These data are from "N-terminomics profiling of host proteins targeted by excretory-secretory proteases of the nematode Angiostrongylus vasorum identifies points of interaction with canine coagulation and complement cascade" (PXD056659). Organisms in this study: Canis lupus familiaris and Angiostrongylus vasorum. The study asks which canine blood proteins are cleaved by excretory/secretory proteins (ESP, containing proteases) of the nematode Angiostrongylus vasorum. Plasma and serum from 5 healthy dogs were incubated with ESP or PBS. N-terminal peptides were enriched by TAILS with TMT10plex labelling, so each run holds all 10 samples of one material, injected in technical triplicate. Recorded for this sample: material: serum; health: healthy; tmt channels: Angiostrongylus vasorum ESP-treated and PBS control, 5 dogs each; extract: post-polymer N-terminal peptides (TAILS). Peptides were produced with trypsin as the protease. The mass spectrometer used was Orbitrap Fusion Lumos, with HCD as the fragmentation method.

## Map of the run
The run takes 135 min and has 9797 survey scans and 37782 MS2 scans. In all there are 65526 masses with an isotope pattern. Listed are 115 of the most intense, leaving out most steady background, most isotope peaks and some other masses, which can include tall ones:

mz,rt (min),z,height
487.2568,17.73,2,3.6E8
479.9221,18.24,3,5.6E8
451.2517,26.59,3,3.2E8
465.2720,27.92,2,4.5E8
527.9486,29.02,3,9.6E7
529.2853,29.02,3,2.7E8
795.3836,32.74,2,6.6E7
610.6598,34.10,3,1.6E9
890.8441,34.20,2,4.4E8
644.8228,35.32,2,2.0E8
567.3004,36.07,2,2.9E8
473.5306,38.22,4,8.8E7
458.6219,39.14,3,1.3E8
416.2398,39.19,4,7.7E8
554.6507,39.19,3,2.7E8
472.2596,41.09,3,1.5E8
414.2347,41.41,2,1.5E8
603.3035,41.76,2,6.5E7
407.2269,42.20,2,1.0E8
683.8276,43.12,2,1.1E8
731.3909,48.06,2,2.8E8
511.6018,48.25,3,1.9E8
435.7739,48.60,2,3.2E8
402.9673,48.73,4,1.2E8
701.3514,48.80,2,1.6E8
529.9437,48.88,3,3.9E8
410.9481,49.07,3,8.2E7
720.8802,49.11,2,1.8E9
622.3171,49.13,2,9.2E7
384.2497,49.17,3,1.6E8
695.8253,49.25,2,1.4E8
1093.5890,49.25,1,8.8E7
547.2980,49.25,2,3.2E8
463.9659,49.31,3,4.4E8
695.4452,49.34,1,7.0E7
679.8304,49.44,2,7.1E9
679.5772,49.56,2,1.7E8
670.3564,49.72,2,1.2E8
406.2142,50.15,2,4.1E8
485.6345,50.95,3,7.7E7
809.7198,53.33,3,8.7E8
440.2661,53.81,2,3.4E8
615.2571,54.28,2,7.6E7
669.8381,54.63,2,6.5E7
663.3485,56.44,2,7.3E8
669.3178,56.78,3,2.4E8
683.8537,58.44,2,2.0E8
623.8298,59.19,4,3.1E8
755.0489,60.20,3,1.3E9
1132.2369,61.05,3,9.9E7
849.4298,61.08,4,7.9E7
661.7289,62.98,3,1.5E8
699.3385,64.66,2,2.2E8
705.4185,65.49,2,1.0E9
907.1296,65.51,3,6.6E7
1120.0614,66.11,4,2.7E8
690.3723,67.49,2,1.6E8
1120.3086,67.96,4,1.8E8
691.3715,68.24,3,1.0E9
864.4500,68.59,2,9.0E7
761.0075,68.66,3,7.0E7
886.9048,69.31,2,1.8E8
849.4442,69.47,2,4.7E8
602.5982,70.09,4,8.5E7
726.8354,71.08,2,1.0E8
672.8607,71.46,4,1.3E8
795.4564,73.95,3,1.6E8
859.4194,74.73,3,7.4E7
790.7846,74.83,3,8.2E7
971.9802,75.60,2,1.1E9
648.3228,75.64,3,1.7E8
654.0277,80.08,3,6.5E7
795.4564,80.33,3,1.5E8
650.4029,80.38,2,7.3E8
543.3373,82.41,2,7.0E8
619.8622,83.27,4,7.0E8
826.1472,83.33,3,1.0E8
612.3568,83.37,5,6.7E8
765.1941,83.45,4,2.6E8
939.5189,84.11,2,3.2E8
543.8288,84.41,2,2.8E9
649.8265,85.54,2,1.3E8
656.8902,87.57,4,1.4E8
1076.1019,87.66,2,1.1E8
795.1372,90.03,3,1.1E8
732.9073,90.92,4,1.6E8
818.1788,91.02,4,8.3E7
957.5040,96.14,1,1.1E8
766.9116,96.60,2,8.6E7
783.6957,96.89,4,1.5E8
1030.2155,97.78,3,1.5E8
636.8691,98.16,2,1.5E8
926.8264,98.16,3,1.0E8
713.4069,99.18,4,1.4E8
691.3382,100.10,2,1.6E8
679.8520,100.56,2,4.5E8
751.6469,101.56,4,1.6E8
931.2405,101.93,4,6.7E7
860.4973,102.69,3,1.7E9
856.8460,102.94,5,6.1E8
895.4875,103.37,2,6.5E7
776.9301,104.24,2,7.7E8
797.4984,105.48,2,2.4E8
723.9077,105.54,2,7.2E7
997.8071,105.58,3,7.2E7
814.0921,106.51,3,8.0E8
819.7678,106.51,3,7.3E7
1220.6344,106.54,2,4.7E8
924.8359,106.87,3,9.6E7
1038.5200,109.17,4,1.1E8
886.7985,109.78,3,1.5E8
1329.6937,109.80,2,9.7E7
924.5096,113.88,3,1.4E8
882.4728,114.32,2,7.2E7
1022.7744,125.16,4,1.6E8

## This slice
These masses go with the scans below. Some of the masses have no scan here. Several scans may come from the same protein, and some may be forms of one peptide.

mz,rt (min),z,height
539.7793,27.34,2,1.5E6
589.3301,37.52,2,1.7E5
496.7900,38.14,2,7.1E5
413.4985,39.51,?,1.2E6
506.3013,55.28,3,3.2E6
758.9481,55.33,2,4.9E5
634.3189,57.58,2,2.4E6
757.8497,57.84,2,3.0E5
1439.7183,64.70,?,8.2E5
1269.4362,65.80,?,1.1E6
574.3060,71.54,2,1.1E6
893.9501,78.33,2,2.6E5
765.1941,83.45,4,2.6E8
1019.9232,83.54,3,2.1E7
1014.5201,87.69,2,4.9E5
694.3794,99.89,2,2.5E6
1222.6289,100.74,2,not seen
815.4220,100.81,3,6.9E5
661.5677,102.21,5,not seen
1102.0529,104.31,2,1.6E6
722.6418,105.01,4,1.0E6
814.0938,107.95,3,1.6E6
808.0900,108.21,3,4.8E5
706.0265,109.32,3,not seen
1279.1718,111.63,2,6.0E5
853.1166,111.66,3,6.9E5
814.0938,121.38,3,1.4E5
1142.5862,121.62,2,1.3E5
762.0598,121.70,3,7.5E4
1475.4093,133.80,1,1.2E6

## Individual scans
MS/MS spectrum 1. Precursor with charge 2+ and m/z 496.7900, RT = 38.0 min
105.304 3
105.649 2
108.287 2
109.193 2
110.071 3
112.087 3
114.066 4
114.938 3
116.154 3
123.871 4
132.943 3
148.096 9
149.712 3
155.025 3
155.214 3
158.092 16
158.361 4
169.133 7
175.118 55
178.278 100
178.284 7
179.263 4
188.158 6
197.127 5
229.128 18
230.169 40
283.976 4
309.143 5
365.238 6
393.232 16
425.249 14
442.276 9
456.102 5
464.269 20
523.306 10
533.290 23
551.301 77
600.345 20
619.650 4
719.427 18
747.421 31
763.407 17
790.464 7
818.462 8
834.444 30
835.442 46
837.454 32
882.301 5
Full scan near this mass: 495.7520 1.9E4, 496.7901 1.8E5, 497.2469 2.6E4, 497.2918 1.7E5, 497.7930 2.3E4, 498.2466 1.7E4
Possible sequences:
- [+229.1629]-YASPVAR: 95%
Ions assigned: 112.087 -> immonium R-NH3, 158.092 -> y1-NH3, 169.133 -> int. PV-CO, 175.118 -> y1, 197.127 -> int. PV, 229.128 -> y2-NH3, 230.169 -> whole tag, 365.238 -> a1, 393.232 -> b1, 425.249 -> y4-NH3, 442.276 -> y4, 464.269 -> b2, 523.306 -> a3, 533.290 -> b3-H2O, 551.301 -> b3, 600.345 -> y6, 719.427 -> a5, 747.421 -> b5, 790.464 -> a6, 818.462 -> b6

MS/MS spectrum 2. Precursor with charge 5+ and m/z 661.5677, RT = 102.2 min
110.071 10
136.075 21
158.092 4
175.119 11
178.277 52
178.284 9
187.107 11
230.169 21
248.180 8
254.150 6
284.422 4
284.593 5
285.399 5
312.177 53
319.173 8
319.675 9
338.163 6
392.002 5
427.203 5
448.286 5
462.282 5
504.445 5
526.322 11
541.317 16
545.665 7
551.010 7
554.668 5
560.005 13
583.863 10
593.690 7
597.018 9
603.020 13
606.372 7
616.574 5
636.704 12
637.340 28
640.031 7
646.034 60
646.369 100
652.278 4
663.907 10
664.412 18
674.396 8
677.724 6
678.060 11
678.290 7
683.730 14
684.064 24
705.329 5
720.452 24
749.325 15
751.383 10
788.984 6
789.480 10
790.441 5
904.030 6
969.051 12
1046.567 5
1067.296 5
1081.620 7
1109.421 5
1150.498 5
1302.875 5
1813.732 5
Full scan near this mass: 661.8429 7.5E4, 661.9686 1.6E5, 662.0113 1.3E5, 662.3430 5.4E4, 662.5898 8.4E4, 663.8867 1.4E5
Possible sequences:
- [+229.1629]-LQIQK[+229.1629]EGAIHTEEIVYELNPLDHR: 99%
Ions assigned: 110.071 -> immonium H, 136.075 -> immonium Y, 158.092 -> y1-NH3, 175.119 -> y1, 230.169 -> whole tag, 312.177 -> y2, 319.173 -> y5^2, 427.203 -> y3, 526.322 -> b10^3, 560.005 -> b11^3, 603.020 -> b12^3, 637.340 -> y5, 646.034 -> b13^3, 646.369 -> b13^3+i, 663.907 -> b8^2, 683.730 -> b14^3, 684.064 -> b14^3+i, 720.452 -> b9^2, 751.383 -> y6, 788.984 -> b10^2, 789.480 -> b10^2+i, 904.030 -> b12^2

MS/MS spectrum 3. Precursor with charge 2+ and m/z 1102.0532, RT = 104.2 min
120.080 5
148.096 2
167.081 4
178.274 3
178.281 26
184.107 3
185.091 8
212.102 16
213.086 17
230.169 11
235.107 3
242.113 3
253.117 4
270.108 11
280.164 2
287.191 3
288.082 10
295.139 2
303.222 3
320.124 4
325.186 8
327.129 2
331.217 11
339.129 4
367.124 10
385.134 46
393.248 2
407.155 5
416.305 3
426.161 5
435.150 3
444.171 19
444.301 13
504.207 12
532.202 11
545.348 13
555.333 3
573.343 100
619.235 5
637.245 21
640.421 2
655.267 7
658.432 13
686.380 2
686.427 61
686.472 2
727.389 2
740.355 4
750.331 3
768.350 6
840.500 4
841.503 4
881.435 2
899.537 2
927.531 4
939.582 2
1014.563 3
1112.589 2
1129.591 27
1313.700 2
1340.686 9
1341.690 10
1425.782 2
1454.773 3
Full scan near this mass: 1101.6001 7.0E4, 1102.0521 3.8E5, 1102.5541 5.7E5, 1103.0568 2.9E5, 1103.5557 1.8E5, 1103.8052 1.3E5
Possible sequences:
- [+229.1629]-TLEIPGSSDPNIIPDGDFS: 99%
Ions assigned: 120.080 -> immonium F, 184.107 -> int. PN-CO, 185.091 -> int. DP-CO, 212.102 -> int. PN, 213.086 -> int. DP, 230.169 -> whole tag, 235.107 -> y2-H2O, 242.113 -> int. PGS, 253.117 -> y2, 270.108 -> int. PDG, 288.082 -> int. DGD, 303.222 -> a1, 320.124 -> int. GDF, 325.186 -> int. PNI, 327.129 -> int. DPN, 331.217 -> b1, 385.134 -> int. PDGD, 407.155 -> y4-H2O, 416.305 -> a2, 435.150 -> int. DGDF, 444.171 -> int. PGSSD, 444.301 -> b2, 532.202 -> int. PDGDF, 545.348 -> a3, 555.333 -> b3-H2O, 573.343 -> b3, 619.235 -> y6-H2O, 637.245 -> y6, 658.432 -> a4, 686.427 -> b4, 750.331 -> y7, 840.500 -> b6, 841.503 -> b6+i, 899.537 -> a7, 927.531 -> b7, 1014.563 -> b8, 1129.591 -> b9, 1340.686 -> b11, 1341.690 -> b11+i

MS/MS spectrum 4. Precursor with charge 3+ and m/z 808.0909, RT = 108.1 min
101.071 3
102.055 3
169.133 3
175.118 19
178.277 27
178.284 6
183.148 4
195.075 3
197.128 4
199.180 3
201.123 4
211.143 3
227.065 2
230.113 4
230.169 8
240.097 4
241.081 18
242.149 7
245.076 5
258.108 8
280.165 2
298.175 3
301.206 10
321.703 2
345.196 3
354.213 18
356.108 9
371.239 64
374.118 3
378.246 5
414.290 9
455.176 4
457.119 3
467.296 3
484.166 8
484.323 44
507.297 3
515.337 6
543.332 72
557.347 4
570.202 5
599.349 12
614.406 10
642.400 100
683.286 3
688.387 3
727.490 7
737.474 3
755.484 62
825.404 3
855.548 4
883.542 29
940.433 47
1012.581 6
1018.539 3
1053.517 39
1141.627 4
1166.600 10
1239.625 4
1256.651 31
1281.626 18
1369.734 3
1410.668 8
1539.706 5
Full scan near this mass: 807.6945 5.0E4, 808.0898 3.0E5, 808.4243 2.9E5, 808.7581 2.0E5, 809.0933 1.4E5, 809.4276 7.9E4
Possible sequences:
- [+229.1629]-ALEVLQEEDLIDED[-18.0106]DIPVR: 35%
- [+229.1629]-ALEVLQEEDLID[-18.0106]EDDIPVR: 30%
- [+229.1629]-ALEVLQEEDLIDE[-18.0106]DDIPVR: 20%
The site of the modification is ambiguous.
Ions assigned for the first candidate: 101.071 -> immonium Q, 102.055 -> immonium E, 169.133 -> int. PV-CO, 175.118 -> y1, 183.148 -> int. IP-CO, 197.128 -> int. PV, 211.143 -> int. IP, 227.065 -> int. ED[-18.0106], 230.113 -> int. QE-CO, 230.169 -> whole tag, 240.097 -> int. QE-H2O, 242.149 -> int. LQ, 245.076 -> int. ED, 258.108 -> int. QE, 301.206 -> b1, 354.213 -> y3-NH3, 356.108 -> int. EED-H2O, 371.239 -> y3, 374.118 -> int. EED, 414.290 -> b2, 455.176 -> int. IDED[-18.0106], 457.119 -> int. DED[-18.0106]D, 467.296 -> y4-NH3, 484.323 -> y4, 515.337 -> a3, 543.332 -> b3, 599.349 -> y5, 614.406 -> a4, 642.400 -> b4, 727.490 -> a5, 737.474 -> b5-H2O, 755.484 -> b5, 825.404 -> y7, 855.548 -> a6, 883.542 -> b6, 940.433 -> y8, 1012.581 -> b7, 1053.517 -> y9, 1141.627 -> b8, 1166.600 -> y10, 1239.625 -> b9-NH3, 1256.651 -> b9, 1281.626 -> y11, 1369.734 -> b10, 1410.668 -> y12, 1539.706 -> y13

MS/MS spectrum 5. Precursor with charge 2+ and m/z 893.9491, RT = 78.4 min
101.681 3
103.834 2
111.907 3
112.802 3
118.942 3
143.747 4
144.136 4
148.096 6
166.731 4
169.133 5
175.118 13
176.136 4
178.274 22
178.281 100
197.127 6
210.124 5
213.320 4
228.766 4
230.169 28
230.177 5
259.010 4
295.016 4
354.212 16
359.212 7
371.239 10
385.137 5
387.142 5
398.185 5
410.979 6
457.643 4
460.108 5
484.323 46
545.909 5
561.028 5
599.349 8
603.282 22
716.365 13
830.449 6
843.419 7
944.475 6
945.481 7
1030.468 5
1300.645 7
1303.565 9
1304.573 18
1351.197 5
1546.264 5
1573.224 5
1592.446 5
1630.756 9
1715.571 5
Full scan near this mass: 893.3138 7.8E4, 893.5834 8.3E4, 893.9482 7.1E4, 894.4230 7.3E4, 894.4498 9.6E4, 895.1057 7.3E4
Possible sequences:
- [+229.1629]-EEDLIDEDDIPVR: 99%
Ions assigned: 175.118 -> y1, 230.169 -> whole tag, 354.212 -> y3-NH3, 359.212 -> b1, 371.239 -> y3, 484.323 -> y4, 599.349 -> y5, 603.282 -> b3, 716.365 -> b4, 843.419 -> y7, 944.475 -> b6, 945.481 -> b6+i, 1303.565 -> b9

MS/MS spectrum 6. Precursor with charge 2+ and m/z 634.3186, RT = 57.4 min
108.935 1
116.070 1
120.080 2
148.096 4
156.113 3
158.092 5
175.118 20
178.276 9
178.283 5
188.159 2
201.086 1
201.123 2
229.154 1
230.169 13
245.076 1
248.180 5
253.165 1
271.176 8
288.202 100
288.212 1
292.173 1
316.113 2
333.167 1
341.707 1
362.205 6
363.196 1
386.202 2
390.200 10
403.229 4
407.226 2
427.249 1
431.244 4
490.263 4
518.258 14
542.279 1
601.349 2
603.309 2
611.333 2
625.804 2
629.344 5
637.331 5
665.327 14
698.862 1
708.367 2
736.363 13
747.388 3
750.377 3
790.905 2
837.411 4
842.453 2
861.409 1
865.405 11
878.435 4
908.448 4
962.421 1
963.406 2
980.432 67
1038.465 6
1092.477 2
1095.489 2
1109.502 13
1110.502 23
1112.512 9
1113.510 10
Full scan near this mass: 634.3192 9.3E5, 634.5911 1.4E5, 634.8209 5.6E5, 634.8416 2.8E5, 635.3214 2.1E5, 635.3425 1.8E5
Possible sequences:
- [+229.1629]-C[+57.0215]QFAEDLR: 99%
Ions assigned: 120.080 -> immonium F, 158.092 -> y1-NH3, 175.118 -> y1, 201.086 -> int. AE, 230.169 -> whole tag, 245.076 -> int. ED, 271.176 -> y2-NH3, 288.202 -> y2, 316.113 -> int. AED, 362.205 -> a1, 386.202 -> y3-NH3, 390.200 -> b1, 403.229 -> y3, 490.263 -> a2, 518.258 -> b2, 603.309 -> y5, 625.804 -> p-NH3^2, 637.331 -> a3, 665.327 -> b3, 708.367 -> a4, 736.363 -> b4, 750.377 -> y6, 837.411 -> a5, 861.409 -> y7-NH3, 865.405 -> b5, 878.435 -> y7, 962.421 -> b6-H2O, 963.406 -> b6-NH3, 980.432 -> b6

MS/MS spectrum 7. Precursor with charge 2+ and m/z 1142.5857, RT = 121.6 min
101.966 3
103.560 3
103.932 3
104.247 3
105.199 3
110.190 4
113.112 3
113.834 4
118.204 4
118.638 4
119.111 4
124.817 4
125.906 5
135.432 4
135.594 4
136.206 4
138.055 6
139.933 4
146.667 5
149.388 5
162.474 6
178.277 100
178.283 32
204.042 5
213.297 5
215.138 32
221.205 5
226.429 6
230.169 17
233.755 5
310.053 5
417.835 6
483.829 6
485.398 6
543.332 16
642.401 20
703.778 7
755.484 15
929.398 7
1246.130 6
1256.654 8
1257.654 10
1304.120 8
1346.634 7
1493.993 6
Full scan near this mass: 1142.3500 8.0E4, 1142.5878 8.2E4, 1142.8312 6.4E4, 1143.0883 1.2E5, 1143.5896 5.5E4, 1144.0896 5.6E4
Possible sequences:
- [+229.1629]-ALEVLQEEDLIDEDDIPV: 90%
Ions assigned: 215.138 -> y2, 230.169 -> whole tag, 543.332 -> b3, 642.401 -> b4, 755.484 -> b5, 1256.654 -> b9, 1257.654 -> b9+i

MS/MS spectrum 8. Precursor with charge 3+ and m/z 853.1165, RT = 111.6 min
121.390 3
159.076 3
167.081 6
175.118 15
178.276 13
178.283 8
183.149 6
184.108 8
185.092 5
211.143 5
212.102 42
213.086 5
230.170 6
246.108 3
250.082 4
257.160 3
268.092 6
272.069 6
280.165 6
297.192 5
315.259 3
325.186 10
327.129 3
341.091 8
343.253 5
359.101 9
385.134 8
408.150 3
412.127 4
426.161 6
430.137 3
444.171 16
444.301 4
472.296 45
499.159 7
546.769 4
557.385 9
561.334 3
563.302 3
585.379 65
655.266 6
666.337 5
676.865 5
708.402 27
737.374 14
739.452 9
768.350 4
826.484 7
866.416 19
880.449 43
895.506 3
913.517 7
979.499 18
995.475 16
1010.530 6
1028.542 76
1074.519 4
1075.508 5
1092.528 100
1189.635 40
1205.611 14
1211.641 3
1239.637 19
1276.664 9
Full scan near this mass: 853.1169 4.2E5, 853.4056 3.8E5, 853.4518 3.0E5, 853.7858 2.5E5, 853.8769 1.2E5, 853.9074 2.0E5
Possible sequences:
- [+229.1629]-LEIPGSSDPNIIPDGDFSSLVR: 99%
Ions assigned: 175.118 -> y1, 183.149 -> int. IP-CO, 184.108 -> int. PN-CO, 185.092 -> int. DP-CO, 211.143 -> int. IP, 212.102 -> int. PN, 213.086 -> int. DP, 230.170 -> whole tag, 257.160 -> y2-NH3, 315.259 -> a1, 325.186 -> int. PNI, 327.129 -> int. DPN, 343.253 -> b1, 385.134 -> int. PDGD, 444.171 -> int. PGSSD, 444.301 -> a2, 472.296 -> b2, 546.769 -> y10^2, 557.385 -> a3, 561.334 -> y5, 585.379 -> b3, 708.402 -> y6, 739.452 -> b5, 826.484 -> b6, 880.449 -> y8, 895.506 -> b7-H2O, 913.517 -> b7, 995.475 -> y9, 1010.530 -> b8-H2O, 1028.542 -> b8, 1074.519 -> y10-H2O, 1075.508 -> y10-NH3, 1092.528 -> y10, 1205.611 -> y11, 1211.641 -> a10, 1239.637 -> b10

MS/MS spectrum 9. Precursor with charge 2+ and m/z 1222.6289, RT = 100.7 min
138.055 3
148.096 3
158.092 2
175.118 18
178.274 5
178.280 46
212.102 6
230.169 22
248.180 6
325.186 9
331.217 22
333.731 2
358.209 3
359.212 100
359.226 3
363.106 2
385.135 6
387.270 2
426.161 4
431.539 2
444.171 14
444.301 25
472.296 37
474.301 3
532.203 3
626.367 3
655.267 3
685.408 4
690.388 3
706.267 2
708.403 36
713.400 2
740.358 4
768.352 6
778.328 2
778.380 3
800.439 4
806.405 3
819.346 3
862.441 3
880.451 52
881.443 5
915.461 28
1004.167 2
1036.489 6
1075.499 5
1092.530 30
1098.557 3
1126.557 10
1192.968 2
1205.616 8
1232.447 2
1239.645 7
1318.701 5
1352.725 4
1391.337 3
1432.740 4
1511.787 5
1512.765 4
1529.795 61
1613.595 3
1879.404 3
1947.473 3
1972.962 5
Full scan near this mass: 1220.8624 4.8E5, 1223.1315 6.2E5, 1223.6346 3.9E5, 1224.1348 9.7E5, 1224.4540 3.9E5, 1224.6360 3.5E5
Compared with scan 8, the neutral mass is about 113.08 Da lighter. Recurring here: scan 8's y1, y6, y8, y10 and y11. Shifted by that mass: that scan's b2 to 359.212 (b1 here), b3 to 472.296 (b2 here), b5 to 626.367 (b4 here), b6 to 713.400 (b5 here), b7 to 800.439 (b6 here).
Possible sequences:
- [+229.1629]-EIPGSSDPNIIPDGDFSSLVR: 99%
Ions assigned: 158.092 -> y1-NH3, 175.118 -> y1, 212.102 -> int. PN, 230.169 -> whole tag, 325.186 -> int. PNI, 331.217 -> a1, 359.212 -> b1, 385.135 -> int. PDGD, 387.270 -> y3, 444.171 -> int. PGSSD, 444.301 -> a2, 472.296 -> b2, 474.301 -> y4, 532.203 -> int. PDGDF, 626.367 -> b4, 685.408 -> a5, 690.388 -> y6-H2O, 708.403 -> y6, 713.400 -> b5, 800.439 -> b6, 806.405 -> y7-NH3, 862.441 -> y8-H2O, 880.451 -> y8, 915.461 -> b7, 1075.499 -> y10-NH3, 1092.530 -> y10, 1098.557 -> a9, 1126.557 -> b9, 1205.616 -> y11, 1239.645 -> b10, 1318.701 -> y12, 1352.725 -> b11, 1432.740 -> y13, 1511.787 -> y14-H2O, 1512.765 -> y14-NH3, 1529.795 -> y14, 1972.962 -> y19

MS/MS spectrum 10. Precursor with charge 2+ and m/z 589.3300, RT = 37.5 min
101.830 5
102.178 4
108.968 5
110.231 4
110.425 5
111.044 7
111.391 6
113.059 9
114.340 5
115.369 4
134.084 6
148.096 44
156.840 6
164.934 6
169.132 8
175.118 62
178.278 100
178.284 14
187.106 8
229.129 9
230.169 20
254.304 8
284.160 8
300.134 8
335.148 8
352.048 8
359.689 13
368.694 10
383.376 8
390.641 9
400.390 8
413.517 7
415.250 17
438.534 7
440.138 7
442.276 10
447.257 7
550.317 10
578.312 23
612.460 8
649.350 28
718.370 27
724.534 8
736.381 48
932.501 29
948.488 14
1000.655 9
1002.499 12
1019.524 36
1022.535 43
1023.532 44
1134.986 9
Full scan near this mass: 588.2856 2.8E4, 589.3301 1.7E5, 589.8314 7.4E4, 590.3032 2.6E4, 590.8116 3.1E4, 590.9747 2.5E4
Compared with scan 1, the neutral mass is about 185.08 Da heavier. The peaks in common include that scan's y1 and y4. Moved by the same mass: scan 1's b1 to 578.312 (b3 here), b2 to 649.350 (b4 here), b3 to 736.381 (b5 here), b5 to 932.501 (b7 here).
Possible sequences:
- [+229.1629]-GQYASPVAR: 99%
Ions assigned: 175.118 -> y1, 229.129 -> y2-NH3, 230.169 -> whole tag, 284.160 -> int. SPV, 415.250 -> b2, 442.276 -> y4, 550.317 -> a3, 578.312 -> b3, 649.350 -> b4, 718.370 -> b5-H2O, 736.381 -> b5, 932.501 -> b7

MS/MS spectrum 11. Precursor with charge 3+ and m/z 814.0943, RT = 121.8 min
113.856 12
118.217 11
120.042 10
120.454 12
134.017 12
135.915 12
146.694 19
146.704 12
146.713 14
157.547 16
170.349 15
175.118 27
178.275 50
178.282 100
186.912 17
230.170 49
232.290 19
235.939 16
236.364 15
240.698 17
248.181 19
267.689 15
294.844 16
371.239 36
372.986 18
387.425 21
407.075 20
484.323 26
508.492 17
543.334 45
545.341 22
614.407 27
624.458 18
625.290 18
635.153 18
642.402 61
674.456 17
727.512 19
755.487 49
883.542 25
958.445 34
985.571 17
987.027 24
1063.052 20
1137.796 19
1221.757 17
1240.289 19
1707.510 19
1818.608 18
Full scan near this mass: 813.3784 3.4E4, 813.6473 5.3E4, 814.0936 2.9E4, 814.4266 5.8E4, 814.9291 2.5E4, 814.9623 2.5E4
Relative to scan 7, this peptide measures about 156.10 Da heavier. The peaks in common include that scan's b3, b4 and b5. Moved by the same mass: that scan's y2 to 371.239 (y3 here).
Possible sequences:
- [+229.1629]-ALEVLQEEDLIDEDDIPVR: 90%
Ions assigned: 175.118 -> y1, 230.170 -> whole tag, 371.239 -> y3, 484.323 -> y4, 543.334 -> b3, 614.407 -> a4, 642.402 -> b4, 755.487 -> b5, 883.542 -> b6, 958.445 -> y8

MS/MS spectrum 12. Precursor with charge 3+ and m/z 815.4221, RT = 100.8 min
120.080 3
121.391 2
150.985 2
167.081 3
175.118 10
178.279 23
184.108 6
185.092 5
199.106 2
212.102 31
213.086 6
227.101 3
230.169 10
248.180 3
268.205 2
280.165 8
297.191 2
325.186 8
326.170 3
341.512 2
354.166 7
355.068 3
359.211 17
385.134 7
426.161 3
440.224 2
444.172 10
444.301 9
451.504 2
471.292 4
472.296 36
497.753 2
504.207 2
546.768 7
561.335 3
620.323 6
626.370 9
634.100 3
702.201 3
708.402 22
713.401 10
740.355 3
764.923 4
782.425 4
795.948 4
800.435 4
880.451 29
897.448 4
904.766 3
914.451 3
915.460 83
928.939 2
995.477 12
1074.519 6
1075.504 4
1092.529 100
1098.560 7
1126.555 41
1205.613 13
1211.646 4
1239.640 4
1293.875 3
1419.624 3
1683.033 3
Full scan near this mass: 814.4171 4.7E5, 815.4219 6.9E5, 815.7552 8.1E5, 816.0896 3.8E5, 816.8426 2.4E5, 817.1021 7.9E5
The same neutral mass as scan 9, in a different charge state and at about the same time. The peaks in common include that scan's b7, b9, b10, y1, y6, y8, y10 and y11.
Possible sequences:
- [+229.1629]-EIPGSSDPNIIPDGDFSSLVR: 99%
Ions assigned: 120.080 -> immonium F, 175.118 -> y1, 184.108 -> int. PN-CO, 185.092 -> int. DP-CO, 212.102 -> int. PN, 213.086 -> int. DP, 230.169 -> whole tag, 325.186 -> int. PNI, 326.170 -> int. IPD, 359.211 -> b1, 385.134 -> int. PDGD, 444.172 -> int. PGSSD, 444.301 -> a2, 472.296 -> b2, 546.768 -> y10^2, 561.335 -> y5, 626.370 -> b4, 708.402 -> y6, 713.401 -> b5, 782.425 -> b6-H2O, 800.435 -> b6, 880.451 -> y8, 897.448 -> b7-H2O, 915.460 -> b7, 995.477 -> y9, 1074.519 -> y10-H2O, 1075.504 -> y10-NH3, 1092.529 -> y10, 1098.560 -> a9, 1126.555 -> b9, 1205.613 -> y11, 1211.646 -> a10, 1239.640 -> b10

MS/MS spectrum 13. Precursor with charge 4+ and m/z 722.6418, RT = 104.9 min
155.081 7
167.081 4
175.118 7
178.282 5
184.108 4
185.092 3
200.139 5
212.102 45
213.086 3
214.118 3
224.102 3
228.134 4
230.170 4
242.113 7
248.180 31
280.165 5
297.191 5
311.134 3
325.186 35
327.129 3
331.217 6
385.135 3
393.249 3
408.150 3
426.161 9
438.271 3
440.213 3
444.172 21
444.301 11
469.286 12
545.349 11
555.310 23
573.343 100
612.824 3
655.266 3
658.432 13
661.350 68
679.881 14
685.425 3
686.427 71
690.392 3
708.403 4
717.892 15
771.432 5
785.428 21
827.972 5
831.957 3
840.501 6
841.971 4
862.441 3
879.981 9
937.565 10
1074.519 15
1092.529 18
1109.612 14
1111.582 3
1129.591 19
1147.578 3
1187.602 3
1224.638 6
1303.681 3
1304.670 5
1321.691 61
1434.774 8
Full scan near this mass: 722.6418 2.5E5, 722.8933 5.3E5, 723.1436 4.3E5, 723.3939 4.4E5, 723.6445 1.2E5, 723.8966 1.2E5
Possible sequences:
- [+229.1629]-ARTLEIPGSSDPNIIPDGDFSSLVR as its M+2 isotope: 45%
Ions assigned: 175.118 -> y1, 230.170 -> whole tag, 690.392 -> y6-H2O, 708.403 -> y6, 717.892 -> p-NH3^4, 831.957 -> b14-H2O^2, 862.441 -> y24^3, 1074.519 -> y10-H2O, 1092.529 -> y10, 1187.602 -> y11-H2O

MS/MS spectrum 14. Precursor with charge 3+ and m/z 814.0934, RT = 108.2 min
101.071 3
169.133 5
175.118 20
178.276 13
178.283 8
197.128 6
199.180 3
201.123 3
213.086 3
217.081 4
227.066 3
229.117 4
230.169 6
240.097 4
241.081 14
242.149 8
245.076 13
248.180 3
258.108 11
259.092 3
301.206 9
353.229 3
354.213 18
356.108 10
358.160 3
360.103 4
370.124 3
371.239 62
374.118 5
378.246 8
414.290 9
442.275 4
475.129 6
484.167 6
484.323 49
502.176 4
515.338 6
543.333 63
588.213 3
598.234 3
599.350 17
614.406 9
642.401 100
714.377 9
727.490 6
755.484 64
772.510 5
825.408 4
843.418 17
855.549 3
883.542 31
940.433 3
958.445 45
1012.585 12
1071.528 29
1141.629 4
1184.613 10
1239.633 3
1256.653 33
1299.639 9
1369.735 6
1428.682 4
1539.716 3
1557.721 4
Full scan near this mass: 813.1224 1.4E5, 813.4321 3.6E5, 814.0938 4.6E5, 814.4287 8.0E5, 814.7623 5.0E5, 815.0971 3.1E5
The same precursor as scan 11, but 14 min earlier. Recurring here: scan 11's b3, b4, b5, b6, y1, y3, y4 and y8.
Possible sequences:
- [+229.1629]-ALEVLQEEDLIDEDDIPVR: 99%
Ions assigned: 101.071 -> immonium Q, 169.133 -> int. PV-CO, 175.118 -> y1, 197.128 -> int. PV, 201.123 -> int. EV-CO, 217.081 -> int. ED-CO, 227.066 -> int. ED-H2O, 229.117 -> int. EV, 230.169 -> whole tag, 240.097 -> int. QE-H2O, 241.081 -> int. EE-H2O, 242.149 -> int. LQ, 245.076 -> int. ED, 258.108 -> int. QE, 259.092 -> int. EE, 301.206 -> b1, 353.229 -> y3-H2O, 354.213 -> y3-NH3, 356.108 -> int. EED-H2O, 358.160 -> int. EDL, 360.103 -> int. DED, 371.239 -> y3, 374.118 -> int. EED, 414.290 -> b2, 475.129 -> int. DEDD, 484.323 -> y4, 502.176 -> int. QEED, 515.338 -> a3, 543.333 -> b3, 599.350 -> y5, 614.406 -> a4, 642.401 -> b4, 714.377 -> y6, 727.490 -> a5, 755.484 -> b5, 825.408 -> y7-H2O, 843.418 -> y7, 855.549 -> a6, 883.542 -> b6, 940.433 -> y8-H2O, 958.445 -> y8, 1012.585 -> b7, 1071.528 -> y9, 1141.629 -> b8, 1184.613 -> y10, 1239.633 -> b9-NH3, 1256.653 -> b9, 1299.639 -> y11, 1369.735 -> b10, 1428.682 -> y12, 1539.716 -> y13-H2O, 1557.721 -> y13

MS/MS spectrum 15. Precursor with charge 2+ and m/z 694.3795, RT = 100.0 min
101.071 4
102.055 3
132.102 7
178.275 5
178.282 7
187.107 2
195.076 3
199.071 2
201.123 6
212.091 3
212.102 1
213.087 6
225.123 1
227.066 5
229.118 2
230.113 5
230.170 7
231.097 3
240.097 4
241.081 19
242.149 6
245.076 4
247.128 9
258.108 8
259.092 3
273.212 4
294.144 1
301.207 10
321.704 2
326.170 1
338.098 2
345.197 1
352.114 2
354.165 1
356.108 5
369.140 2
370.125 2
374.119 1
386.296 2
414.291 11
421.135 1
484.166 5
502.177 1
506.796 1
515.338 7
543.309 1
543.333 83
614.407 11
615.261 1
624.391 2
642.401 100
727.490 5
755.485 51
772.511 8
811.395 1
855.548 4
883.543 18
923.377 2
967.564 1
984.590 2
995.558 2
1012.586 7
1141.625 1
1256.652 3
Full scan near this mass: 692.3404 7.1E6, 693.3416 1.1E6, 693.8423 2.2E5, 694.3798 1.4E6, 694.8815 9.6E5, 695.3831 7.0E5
Against scan 7, this peptide measures about 896.41 Da lighter. Recurring here: scan 7's b3, b4, b5 and b9.
Possible sequences:
- [+229.1629]-ALEVLQEEDL: 99%
Ions assigned: 101.071 -> immonium Q, 102.055 -> immonium E, 132.102 -> y1, 227.066 -> int. ED-H2O, 229.118 -> y2-H2O, 230.113 -> int. QE-CO, 230.170 -> whole tag, 231.097 -> int. EE-CO, 240.097 -> int. QE-H2O, 241.081 -> int. EE-H2O, 242.149 -> int. LQ, 245.076 -> int. ED, 247.128 -> y2, 258.108 -> int. QE, 259.092 -> int. EE, 273.212 -> a1, 301.207 -> b1, 356.108 -> int. EED-H2O, 374.119 -> int. EED, 386.296 -> a2, 414.291 -> b2, 502.177 -> int. QEED, 515.338 -> a3, 543.333 -> b3, 614.407 -> a4, 615.261 -> y5-H2O, 624.391 -> b4-H2O, 642.401 -> b4, 727.490 -> a5, 755.485 -> b5, 855.548 -> a6, 883.543 -> b6, 984.590 -> a7, 995.558 -> b7-NH3, 1012.586 -> b7, 1141.625 -> b8, 1256.652 -> b9

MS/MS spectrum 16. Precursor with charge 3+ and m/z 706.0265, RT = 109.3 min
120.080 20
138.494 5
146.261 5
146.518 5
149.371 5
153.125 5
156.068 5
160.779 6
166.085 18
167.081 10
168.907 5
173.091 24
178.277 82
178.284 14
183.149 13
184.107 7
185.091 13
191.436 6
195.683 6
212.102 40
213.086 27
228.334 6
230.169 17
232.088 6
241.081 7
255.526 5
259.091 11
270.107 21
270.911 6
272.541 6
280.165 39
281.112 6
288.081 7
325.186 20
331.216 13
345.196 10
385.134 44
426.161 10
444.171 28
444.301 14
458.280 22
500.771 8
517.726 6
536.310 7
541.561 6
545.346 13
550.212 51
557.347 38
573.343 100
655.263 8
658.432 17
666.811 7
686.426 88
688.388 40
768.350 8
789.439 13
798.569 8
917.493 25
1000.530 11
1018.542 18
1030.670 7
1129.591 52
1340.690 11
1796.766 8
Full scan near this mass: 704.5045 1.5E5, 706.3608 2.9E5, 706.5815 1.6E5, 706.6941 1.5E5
Against scan 3, the neutral mass is about 87.03 Da lighter. Shared peaks include scan 3's b1, b2, b3, b4, b9 and b11. Moved by the same mass: that scan's y2 to 166.085 (y1 here), y6 to 550.212 (y5 here).
Possible sequences:
- [+229.1629]-TLEIPGSSDPNIIPDGDF: 99%
Ions assigned: 120.080 -> immonium F, 166.085 -> y1, 230.169 -> whole tag, 270.107 -> int. PDG, 281.112 -> y2, 288.081 -> int. DGD, 325.186 -> int. PNI, 331.216 -> b1, 385.134 -> int. PDGD, 444.171 -> int. PGSSD, 444.301 -> b2, 545.346 -> a3, 550.212 -> y5, 573.343 -> b3, 658.432 -> a4, 686.426 -> b4, 1129.591 -> b9, 1340.690 -> b11

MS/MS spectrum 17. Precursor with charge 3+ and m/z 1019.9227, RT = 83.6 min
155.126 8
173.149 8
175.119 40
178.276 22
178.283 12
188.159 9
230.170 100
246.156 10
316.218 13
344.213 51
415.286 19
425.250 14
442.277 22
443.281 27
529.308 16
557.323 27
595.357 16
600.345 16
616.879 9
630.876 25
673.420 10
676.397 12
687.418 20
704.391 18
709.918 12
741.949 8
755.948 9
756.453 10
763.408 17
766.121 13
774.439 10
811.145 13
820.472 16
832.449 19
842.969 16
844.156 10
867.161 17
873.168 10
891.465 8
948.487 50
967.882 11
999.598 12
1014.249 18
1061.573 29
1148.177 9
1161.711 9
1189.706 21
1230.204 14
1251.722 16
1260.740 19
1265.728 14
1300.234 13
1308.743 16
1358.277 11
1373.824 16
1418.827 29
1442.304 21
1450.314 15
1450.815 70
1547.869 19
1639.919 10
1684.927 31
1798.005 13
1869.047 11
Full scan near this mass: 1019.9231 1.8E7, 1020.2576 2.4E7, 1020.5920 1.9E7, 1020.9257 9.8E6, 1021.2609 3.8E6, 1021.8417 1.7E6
Relative to scan 1, the neutral mass is about 2065.18 Da heavier. Shared peaks include that scan's y1, y4 and y6.
Possible sequences:
- [+229.1629]-NVNFQK[+229.1629]AIHEK[+229.1629]LGQYASPVAR: 99%
Ions assigned: 175.119 -> y1, 230.170 -> whole tag, 246.156 -> y2, 316.218 -> a1, 344.213 -> b1, 415.286 -> a2, 425.250 -> y4-NH3, 442.277 -> y4, 443.281 -> b2, 529.308 -> y5, 557.323 -> b3, 595.357 -> b6^2, 600.345 -> y6, 630.876 -> b7^2, 676.397 -> a4, 687.418 -> b8^2, 704.391 -> b4, 709.918 -> y11^2, 755.948 -> b9^2, 756.453 -> b9^2+i, 763.408 -> y7, 774.439 -> y12^2, 820.472 -> b10^2, 832.449 -> b5, 842.969 -> y13^2, 891.465 -> y8, 948.487 -> y9, 1014.249 -> p-NH3^3, 1061.573 -> y10, 1148.177 -> b14^2, 1161.711 -> a6, 1189.706 -> b6, 1260.740 -> b7, 1300.234 -> b17-NH3^2, 1308.743 -> b17^2, 1373.824 -> b8, 1418.827 -> y11, 1547.869 -> y12, 1639.919 -> b10, 1684.927 -> y13, 1798.005 -> y14, 1869.047 -> y15

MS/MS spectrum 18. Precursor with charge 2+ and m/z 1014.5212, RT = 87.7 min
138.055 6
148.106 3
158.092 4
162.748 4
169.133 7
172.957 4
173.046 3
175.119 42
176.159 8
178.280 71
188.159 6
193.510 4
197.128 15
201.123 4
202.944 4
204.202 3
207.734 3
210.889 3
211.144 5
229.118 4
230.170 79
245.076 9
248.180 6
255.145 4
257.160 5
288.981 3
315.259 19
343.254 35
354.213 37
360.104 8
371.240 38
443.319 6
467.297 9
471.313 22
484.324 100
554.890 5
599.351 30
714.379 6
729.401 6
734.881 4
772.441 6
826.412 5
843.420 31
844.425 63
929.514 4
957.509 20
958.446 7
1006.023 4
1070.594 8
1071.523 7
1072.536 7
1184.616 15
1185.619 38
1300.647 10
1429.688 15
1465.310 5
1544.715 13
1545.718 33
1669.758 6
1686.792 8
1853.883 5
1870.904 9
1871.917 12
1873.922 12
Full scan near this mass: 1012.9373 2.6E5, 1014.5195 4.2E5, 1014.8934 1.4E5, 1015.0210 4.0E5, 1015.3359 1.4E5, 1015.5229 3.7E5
Relative to scan 5, the neutral mass is about 241.14 Da heavier. Recurring here: scan 5's y1, y3, y4, y5 and y7. Moved by the same mass: that scan's b3 to 844.425 (b5 here), b4 to 957.509 (b6 here), b6 to 1185.619 (b8 here), b9 to 1544.715 (b11 here).
Possible sequences:
- [+229.1629]-LQEEDLIDEDDIPVR: 99%
Ions assigned: 158.092 -> y1-NH3, 169.133 -> int. PV-CO, 175.119 -> y1, 197.128 -> int. PV, 201.123 -> int. DL-CO, 211.144 -> int. IP, 229.118 -> int. DL, 230.170 -> whole tag, 245.076 -> int. ED, 257.160 -> y2-NH3, 315.259 -> a1, 343.254 -> b1, 354.213 -> y3-NH3, 360.104 -> int. DED, 371.240 -> y3, 443.319 -> a2, 467.297 -> y4-NH3, 471.313 -> b2, 484.324 -> y4, 599.351 -> y5, 714.379 -> y6, 729.401 -> b4, 826.412 -> b5-H2O, 843.420 -> y7, 844.425 -> b5, 929.514 -> a6, 957.509 -> b6, 958.446 -> y8, 1070.594 -> b7, 1071.523 -> y9, 1184.616 -> y10, 1185.619 -> b8, 1429.688 -> b10, 1544.715 -> b11

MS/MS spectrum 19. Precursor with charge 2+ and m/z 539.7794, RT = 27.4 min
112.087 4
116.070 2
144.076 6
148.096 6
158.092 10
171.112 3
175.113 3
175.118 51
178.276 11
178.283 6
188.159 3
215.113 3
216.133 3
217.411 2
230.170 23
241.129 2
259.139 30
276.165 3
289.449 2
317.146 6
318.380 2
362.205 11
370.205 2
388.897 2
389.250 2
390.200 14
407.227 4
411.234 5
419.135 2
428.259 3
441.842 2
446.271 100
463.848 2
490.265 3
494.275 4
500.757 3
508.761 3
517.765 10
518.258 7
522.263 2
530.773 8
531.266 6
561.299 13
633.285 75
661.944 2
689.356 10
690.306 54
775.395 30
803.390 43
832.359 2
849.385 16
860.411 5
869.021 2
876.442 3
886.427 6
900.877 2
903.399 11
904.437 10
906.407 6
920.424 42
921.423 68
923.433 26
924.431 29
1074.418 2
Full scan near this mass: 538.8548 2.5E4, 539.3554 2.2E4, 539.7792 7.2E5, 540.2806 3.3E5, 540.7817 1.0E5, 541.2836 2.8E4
Possible sequences:
- [+229.1629]-C[+57.0215]QDGLTR: 99%
Ions assigned: 112.087 -> immonium R-NH3, 158.092 -> y1-NH3, 171.112 -> int. GL, 175.118 -> y1, 230.170 -> whole tag, 259.139 -> y2-NH3, 276.165 -> y2, 362.205 -> a1, 389.250 -> y3, 390.200 -> b1, 428.259 -> y4-H2O, 446.271 -> y4, 490.265 -> a2, 518.258 -> b2, 530.773 -> p-H2O^2, 531.266 -> p-NH3^2, 561.299 -> y5, 633.285 -> b3, 689.356 -> y6, 690.306 -> b4, 775.395 -> a5, 803.390 -> b5, 876.442 -> a6, 886.427 -> b6-H2O, 904.437 -> b6

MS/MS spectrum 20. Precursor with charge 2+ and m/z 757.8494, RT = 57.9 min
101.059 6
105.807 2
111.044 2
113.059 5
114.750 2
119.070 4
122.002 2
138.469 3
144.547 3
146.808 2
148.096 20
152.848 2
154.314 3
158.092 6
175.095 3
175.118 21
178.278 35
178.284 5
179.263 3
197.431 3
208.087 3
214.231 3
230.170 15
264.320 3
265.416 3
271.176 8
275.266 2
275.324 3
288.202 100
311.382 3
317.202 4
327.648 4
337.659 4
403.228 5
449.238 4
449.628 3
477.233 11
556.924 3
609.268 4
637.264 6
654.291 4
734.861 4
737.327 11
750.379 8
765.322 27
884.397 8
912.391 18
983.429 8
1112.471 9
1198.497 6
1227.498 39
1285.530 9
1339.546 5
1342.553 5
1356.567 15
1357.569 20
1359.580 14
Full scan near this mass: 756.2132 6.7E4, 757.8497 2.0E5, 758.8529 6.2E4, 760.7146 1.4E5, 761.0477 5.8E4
Compared with scan 6, the neutral mass is about 247.06 Da heavier. The peaks in common include that scan's y1, y2, y3 and y6. Moved by the same mass: scan 6's b1 to 637.264 (b3 here), b2 to 765.322 (b4 here), b3 to 912.391 (b5 here), b4 to 983.429 (b6 here), b5 to 1112.471 (b7 here).
Possible sequences:
- [+229.1629]-SC[+57.0215]C[+57.0215]QFAEDLR: 99%
Ions assigned: 158.092 -> y1-NH3, 175.118 -> y1, 230.170 -> whole tag, 271.176 -> y2-NH3, 288.202 -> y2, 317.202 -> b1, 403.228 -> y3, 449.238 -> a2, 477.233 -> b2, 609.268 -> a3, 637.264 -> b3, 737.327 -> a4, 750.379 -> y6, 765.322 -> b4, 884.397 -> a5, 912.391 -> b5, 983.429 -> b6, 1112.471 -> b7, 1198.497 -> y9, 1227.498 -> b8

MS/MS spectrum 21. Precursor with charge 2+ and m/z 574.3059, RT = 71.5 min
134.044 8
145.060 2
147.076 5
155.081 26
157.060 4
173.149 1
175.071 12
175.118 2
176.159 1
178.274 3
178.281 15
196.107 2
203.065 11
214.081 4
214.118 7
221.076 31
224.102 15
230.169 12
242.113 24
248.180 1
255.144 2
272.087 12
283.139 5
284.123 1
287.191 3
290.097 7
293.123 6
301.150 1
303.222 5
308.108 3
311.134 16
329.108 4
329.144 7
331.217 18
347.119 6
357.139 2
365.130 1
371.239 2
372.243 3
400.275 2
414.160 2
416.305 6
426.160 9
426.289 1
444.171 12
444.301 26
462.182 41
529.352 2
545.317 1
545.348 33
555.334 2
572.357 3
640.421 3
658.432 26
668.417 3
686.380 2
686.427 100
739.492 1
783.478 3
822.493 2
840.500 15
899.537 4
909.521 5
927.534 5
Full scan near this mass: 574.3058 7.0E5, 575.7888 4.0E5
Against scan 16, the neutral mass is about 968.46 Da lighter. The peaks in common include scan 16's b1, b2 and b4.
Possible sequences:
- [+229.1629]-TLEIPGSSD: 99%
Ions assigned: 134.044 -> y1, 145.060 -> int. GS, 147.076 -> int. SS-CO, 155.081 -> int. PG, 157.060 -> int. SS-H2O, 175.071 -> int. SS, 203.065 -> y2-H2O, 221.076 -> y2, 224.102 -> int. PGS-H2O, 230.169 -> whole tag, 242.113 -> int. PGS, 290.097 -> y3-H2O, 303.222 -> a1, 308.108 -> y3, 329.144 -> int. PGSS, 331.217 -> b1, 347.119 -> y4-H2O, 365.130 -> y4, 416.305 -> a2, 426.289 -> b2-H2O, 444.171 -> y5-H2O, 444.301 -> b2, 462.182 -> y5, 545.348 -> a3, 555.334 -> b3-H2O, 658.432 -> a4, 668.417 -> b4-H2O, 686.427 -> b4, 783.478 -> b5, 822.493 -> b6-H2O, 840.500 -> b6, 899.537 -> a7, 909.521 -> b7-H2O, 927.534 -> b7

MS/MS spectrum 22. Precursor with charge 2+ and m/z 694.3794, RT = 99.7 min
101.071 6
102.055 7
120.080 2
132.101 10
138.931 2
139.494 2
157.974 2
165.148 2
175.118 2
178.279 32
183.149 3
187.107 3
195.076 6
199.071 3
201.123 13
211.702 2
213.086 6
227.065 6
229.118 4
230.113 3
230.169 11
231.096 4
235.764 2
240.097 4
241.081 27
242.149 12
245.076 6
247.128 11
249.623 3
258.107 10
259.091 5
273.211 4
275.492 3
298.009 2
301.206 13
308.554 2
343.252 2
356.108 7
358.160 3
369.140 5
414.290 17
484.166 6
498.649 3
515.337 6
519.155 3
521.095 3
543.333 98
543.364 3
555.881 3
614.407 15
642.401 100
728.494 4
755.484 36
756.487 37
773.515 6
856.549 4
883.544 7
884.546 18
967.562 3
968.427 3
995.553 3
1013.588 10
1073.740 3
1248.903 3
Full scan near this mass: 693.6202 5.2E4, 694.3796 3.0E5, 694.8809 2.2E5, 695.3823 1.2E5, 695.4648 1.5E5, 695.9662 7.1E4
Same precursor as scan 15 and at about the same time. Recurring here: scan 15's b1, b2, b3, b4, b5, b6, y1 and y2.
Possible sequences:
- [+229.1629]-ALEVLQEEDL: 99%
Ions assigned: 101.071 -> immonium Q, 102.055 -> immonium E, 132.101 -> y1, 227.065 -> int. ED-H2O, 229.118 -> y2-H2O, 230.113 -> int. QE-CO, 230.169 -> whole tag, 231.096 -> int. EE-CO, 240.097 -> int. QE-H2O, 241.081 -> int. EE-H2O, 242.149 -> int. LQ, 245.076 -> int. ED, 247.128 -> y2, 258.107 -> int. QE, 259.091 -> int. EE, 273.211 -> a1, 301.206 -> b1, 358.160 -> y3-H2O, 414.290 -> b2, 515.337 -> a3, 543.333 -> b3, 614.407 -> a4, 642.401 -> b4, 755.484 -> b5, 883.544 -> b6, 995.553 -> b7-NH3

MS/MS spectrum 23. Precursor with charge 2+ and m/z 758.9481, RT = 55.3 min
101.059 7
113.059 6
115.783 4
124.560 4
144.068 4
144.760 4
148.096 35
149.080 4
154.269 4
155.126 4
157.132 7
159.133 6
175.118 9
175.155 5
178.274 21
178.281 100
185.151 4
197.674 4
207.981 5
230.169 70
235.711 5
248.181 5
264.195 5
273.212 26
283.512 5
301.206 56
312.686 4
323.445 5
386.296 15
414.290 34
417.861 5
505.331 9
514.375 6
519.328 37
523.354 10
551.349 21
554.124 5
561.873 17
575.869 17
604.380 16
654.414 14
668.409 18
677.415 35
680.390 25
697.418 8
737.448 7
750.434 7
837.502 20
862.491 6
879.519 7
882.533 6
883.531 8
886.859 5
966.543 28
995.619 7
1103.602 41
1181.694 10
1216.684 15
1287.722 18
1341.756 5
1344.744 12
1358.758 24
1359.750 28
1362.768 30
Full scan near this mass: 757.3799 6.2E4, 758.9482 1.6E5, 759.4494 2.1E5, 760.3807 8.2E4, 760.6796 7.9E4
Possible sequences:
- [+229.1629]-AIHEK[+229.1629]LGQY: 99%
Ions assigned: 230.169 -> whole tag, 273.212 -> a1, 301.206 -> b1, 386.296 -> a2, 414.290 -> b2, 519.328 -> b5^2, 523.354 -> a3, 551.349 -> b3, 575.869 -> b6^2, 604.380 -> b7^2, 668.409 -> b8^2, 680.390 -> b4, 737.448 -> int. IHEK[+229.1629], 750.434 -> p-NH3^2, 837.502 -> y5, 966.543 -> y6, 1103.602 -> y7, 1216.684 -> y8

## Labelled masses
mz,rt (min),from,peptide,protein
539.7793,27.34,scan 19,[+229.1629]-C[+57.0215]QDGLTR,C4a anaphylatoxin (A0A8P0PB17)
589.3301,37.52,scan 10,[+229.1629]-GQYASPVAR,C4a anaphylatoxin (A0A8P0PB17)
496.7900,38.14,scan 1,[+229.1629]-YASPVAR,C4a anaphylatoxin (A0A8P0PB17)
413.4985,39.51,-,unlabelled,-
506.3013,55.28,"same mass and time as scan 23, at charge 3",[+229.1629]-AIHEK[+229.1629]LGQY,C4a anaphylatoxin (A0A8P0PB17)
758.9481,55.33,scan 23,[+229.1629]-AIHEK[+229.1629]LGQY,C4a anaphylatoxin (A0A8P0PB17)
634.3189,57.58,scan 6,[+229.1629]-C[+57.0215]QFAEDLR,C4a anaphylatoxin (A0A8P0PB17)
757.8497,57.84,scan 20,[+229.1629]-SC[+57.0215]C[+57.0215]QFAEDLR,C4a anaphylatoxin (A0A8P0PB17)
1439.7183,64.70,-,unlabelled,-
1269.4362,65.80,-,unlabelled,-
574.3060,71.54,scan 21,[+229.1629]-TLEIPGSSD,C4a anaphylatoxin (A0A8P0PB17)
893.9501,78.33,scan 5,[+229.1629]-EEDLIDEDDIPVR,C4a anaphylatoxin (A0A8P0PB17)
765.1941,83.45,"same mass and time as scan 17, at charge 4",[+229.1629]-NVNFQK[+229.1629]AIHEK[+229.1629]LGQYASPVAR,C4a anaphylatoxin (A0A8P0PB17)
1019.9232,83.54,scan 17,[+229.1629]-NVNFQK[+229.1629]AIHEK[+229.1629]LGQYASPVAR,C4a anaphylatoxin (A0A8P0PB17)
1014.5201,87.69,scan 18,[+229.1629]-LQEEDLIDEDDIPVR,C4a anaphylatoxin (A0A8P0PB17)
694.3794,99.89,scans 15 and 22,[+229.1629]-ALEVLQEEDL,C4a anaphylatoxin (A0A8P0PB17)
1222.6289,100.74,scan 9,[+229.1629]-EIPGSSDPNIIPDGDFSSLVR,C4a anaphylatoxin (A0A8P0PB17)
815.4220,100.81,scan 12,[+229.1629]-EIPGSSDPNIIPDGDFSSLVR,C4a anaphylatoxin (A0A8P0PB17)
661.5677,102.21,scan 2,[+229.1629]-LQIQK[+229.1629]EGAIHTEEIVYELNPLDHR,C4a anaphylatoxin (A0A8P0PB17)
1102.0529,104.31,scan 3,[+229.1629]-TLEIPGSSDPNIIPDGDFS,C4a anaphylatoxin (A0A8P0PB17)
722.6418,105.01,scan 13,[+229.1629]-ARTLEIPGSSDPNIIPDGDFSSLVR as its M+2 isotope (only a guess),"C4a anaphylatoxin (A0A8P0PB17), if the peptide is right"
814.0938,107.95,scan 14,[+229.1629]-ALEVLQEEDLIDEDDIPVR,C4a anaphylatoxin (A0A8P0PB17)
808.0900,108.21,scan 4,[+229.1629]-ALEVLQEEDLIDED[-18.0106]DIPVR (site uncertain),C4a anaphylatoxin (A0A8P0PB17)
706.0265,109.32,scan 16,[+229.1629]-TLEIPGSSDPNIIPDGDF,C4a anaphylatoxin (A0A8P0PB17)
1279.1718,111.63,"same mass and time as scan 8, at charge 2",[+229.1629]-LEIPGSSDPNIIPDGDFSSLVR,C4a anaphylatoxin (A0A8P0PB17)
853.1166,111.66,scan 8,[+229.1629]-LEIPGSSDPNIIPDGDFSSLVR,C4a anaphylatoxin (A0A8P0PB17)
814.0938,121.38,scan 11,[+229.1629]-ALEVLQEEDLIDEDDIPVR,C4a anaphylatoxin (A0A8P0PB17)
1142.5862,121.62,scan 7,[+229.1629]-ALEVLQEEDLIDEDDIPV,C4a anaphylatoxin (A0A8P0PB17)
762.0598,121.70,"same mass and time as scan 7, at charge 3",[+229.1629]-ALEVLQEEDLIDEDDIPV,C4a anaphylatoxin (A0A8P0PB17)
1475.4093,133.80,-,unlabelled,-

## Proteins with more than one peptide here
- Scans 1, 2, 3, 4, 5, 6, 7, 8, 9, 10, 11, 12, 14, 15, 16, 17, 18, 19, 20, 21, 22 and 23: 18 peptides of C4a anaphylatoxin (LOC481722, A0A8P0PB17, Canis lupus). These scans cover residues 834-854, 857-863, 888-897, 911-929, 1085-1108 and 1111-1133 of its 1898 residues. Scan 13 may belong here too.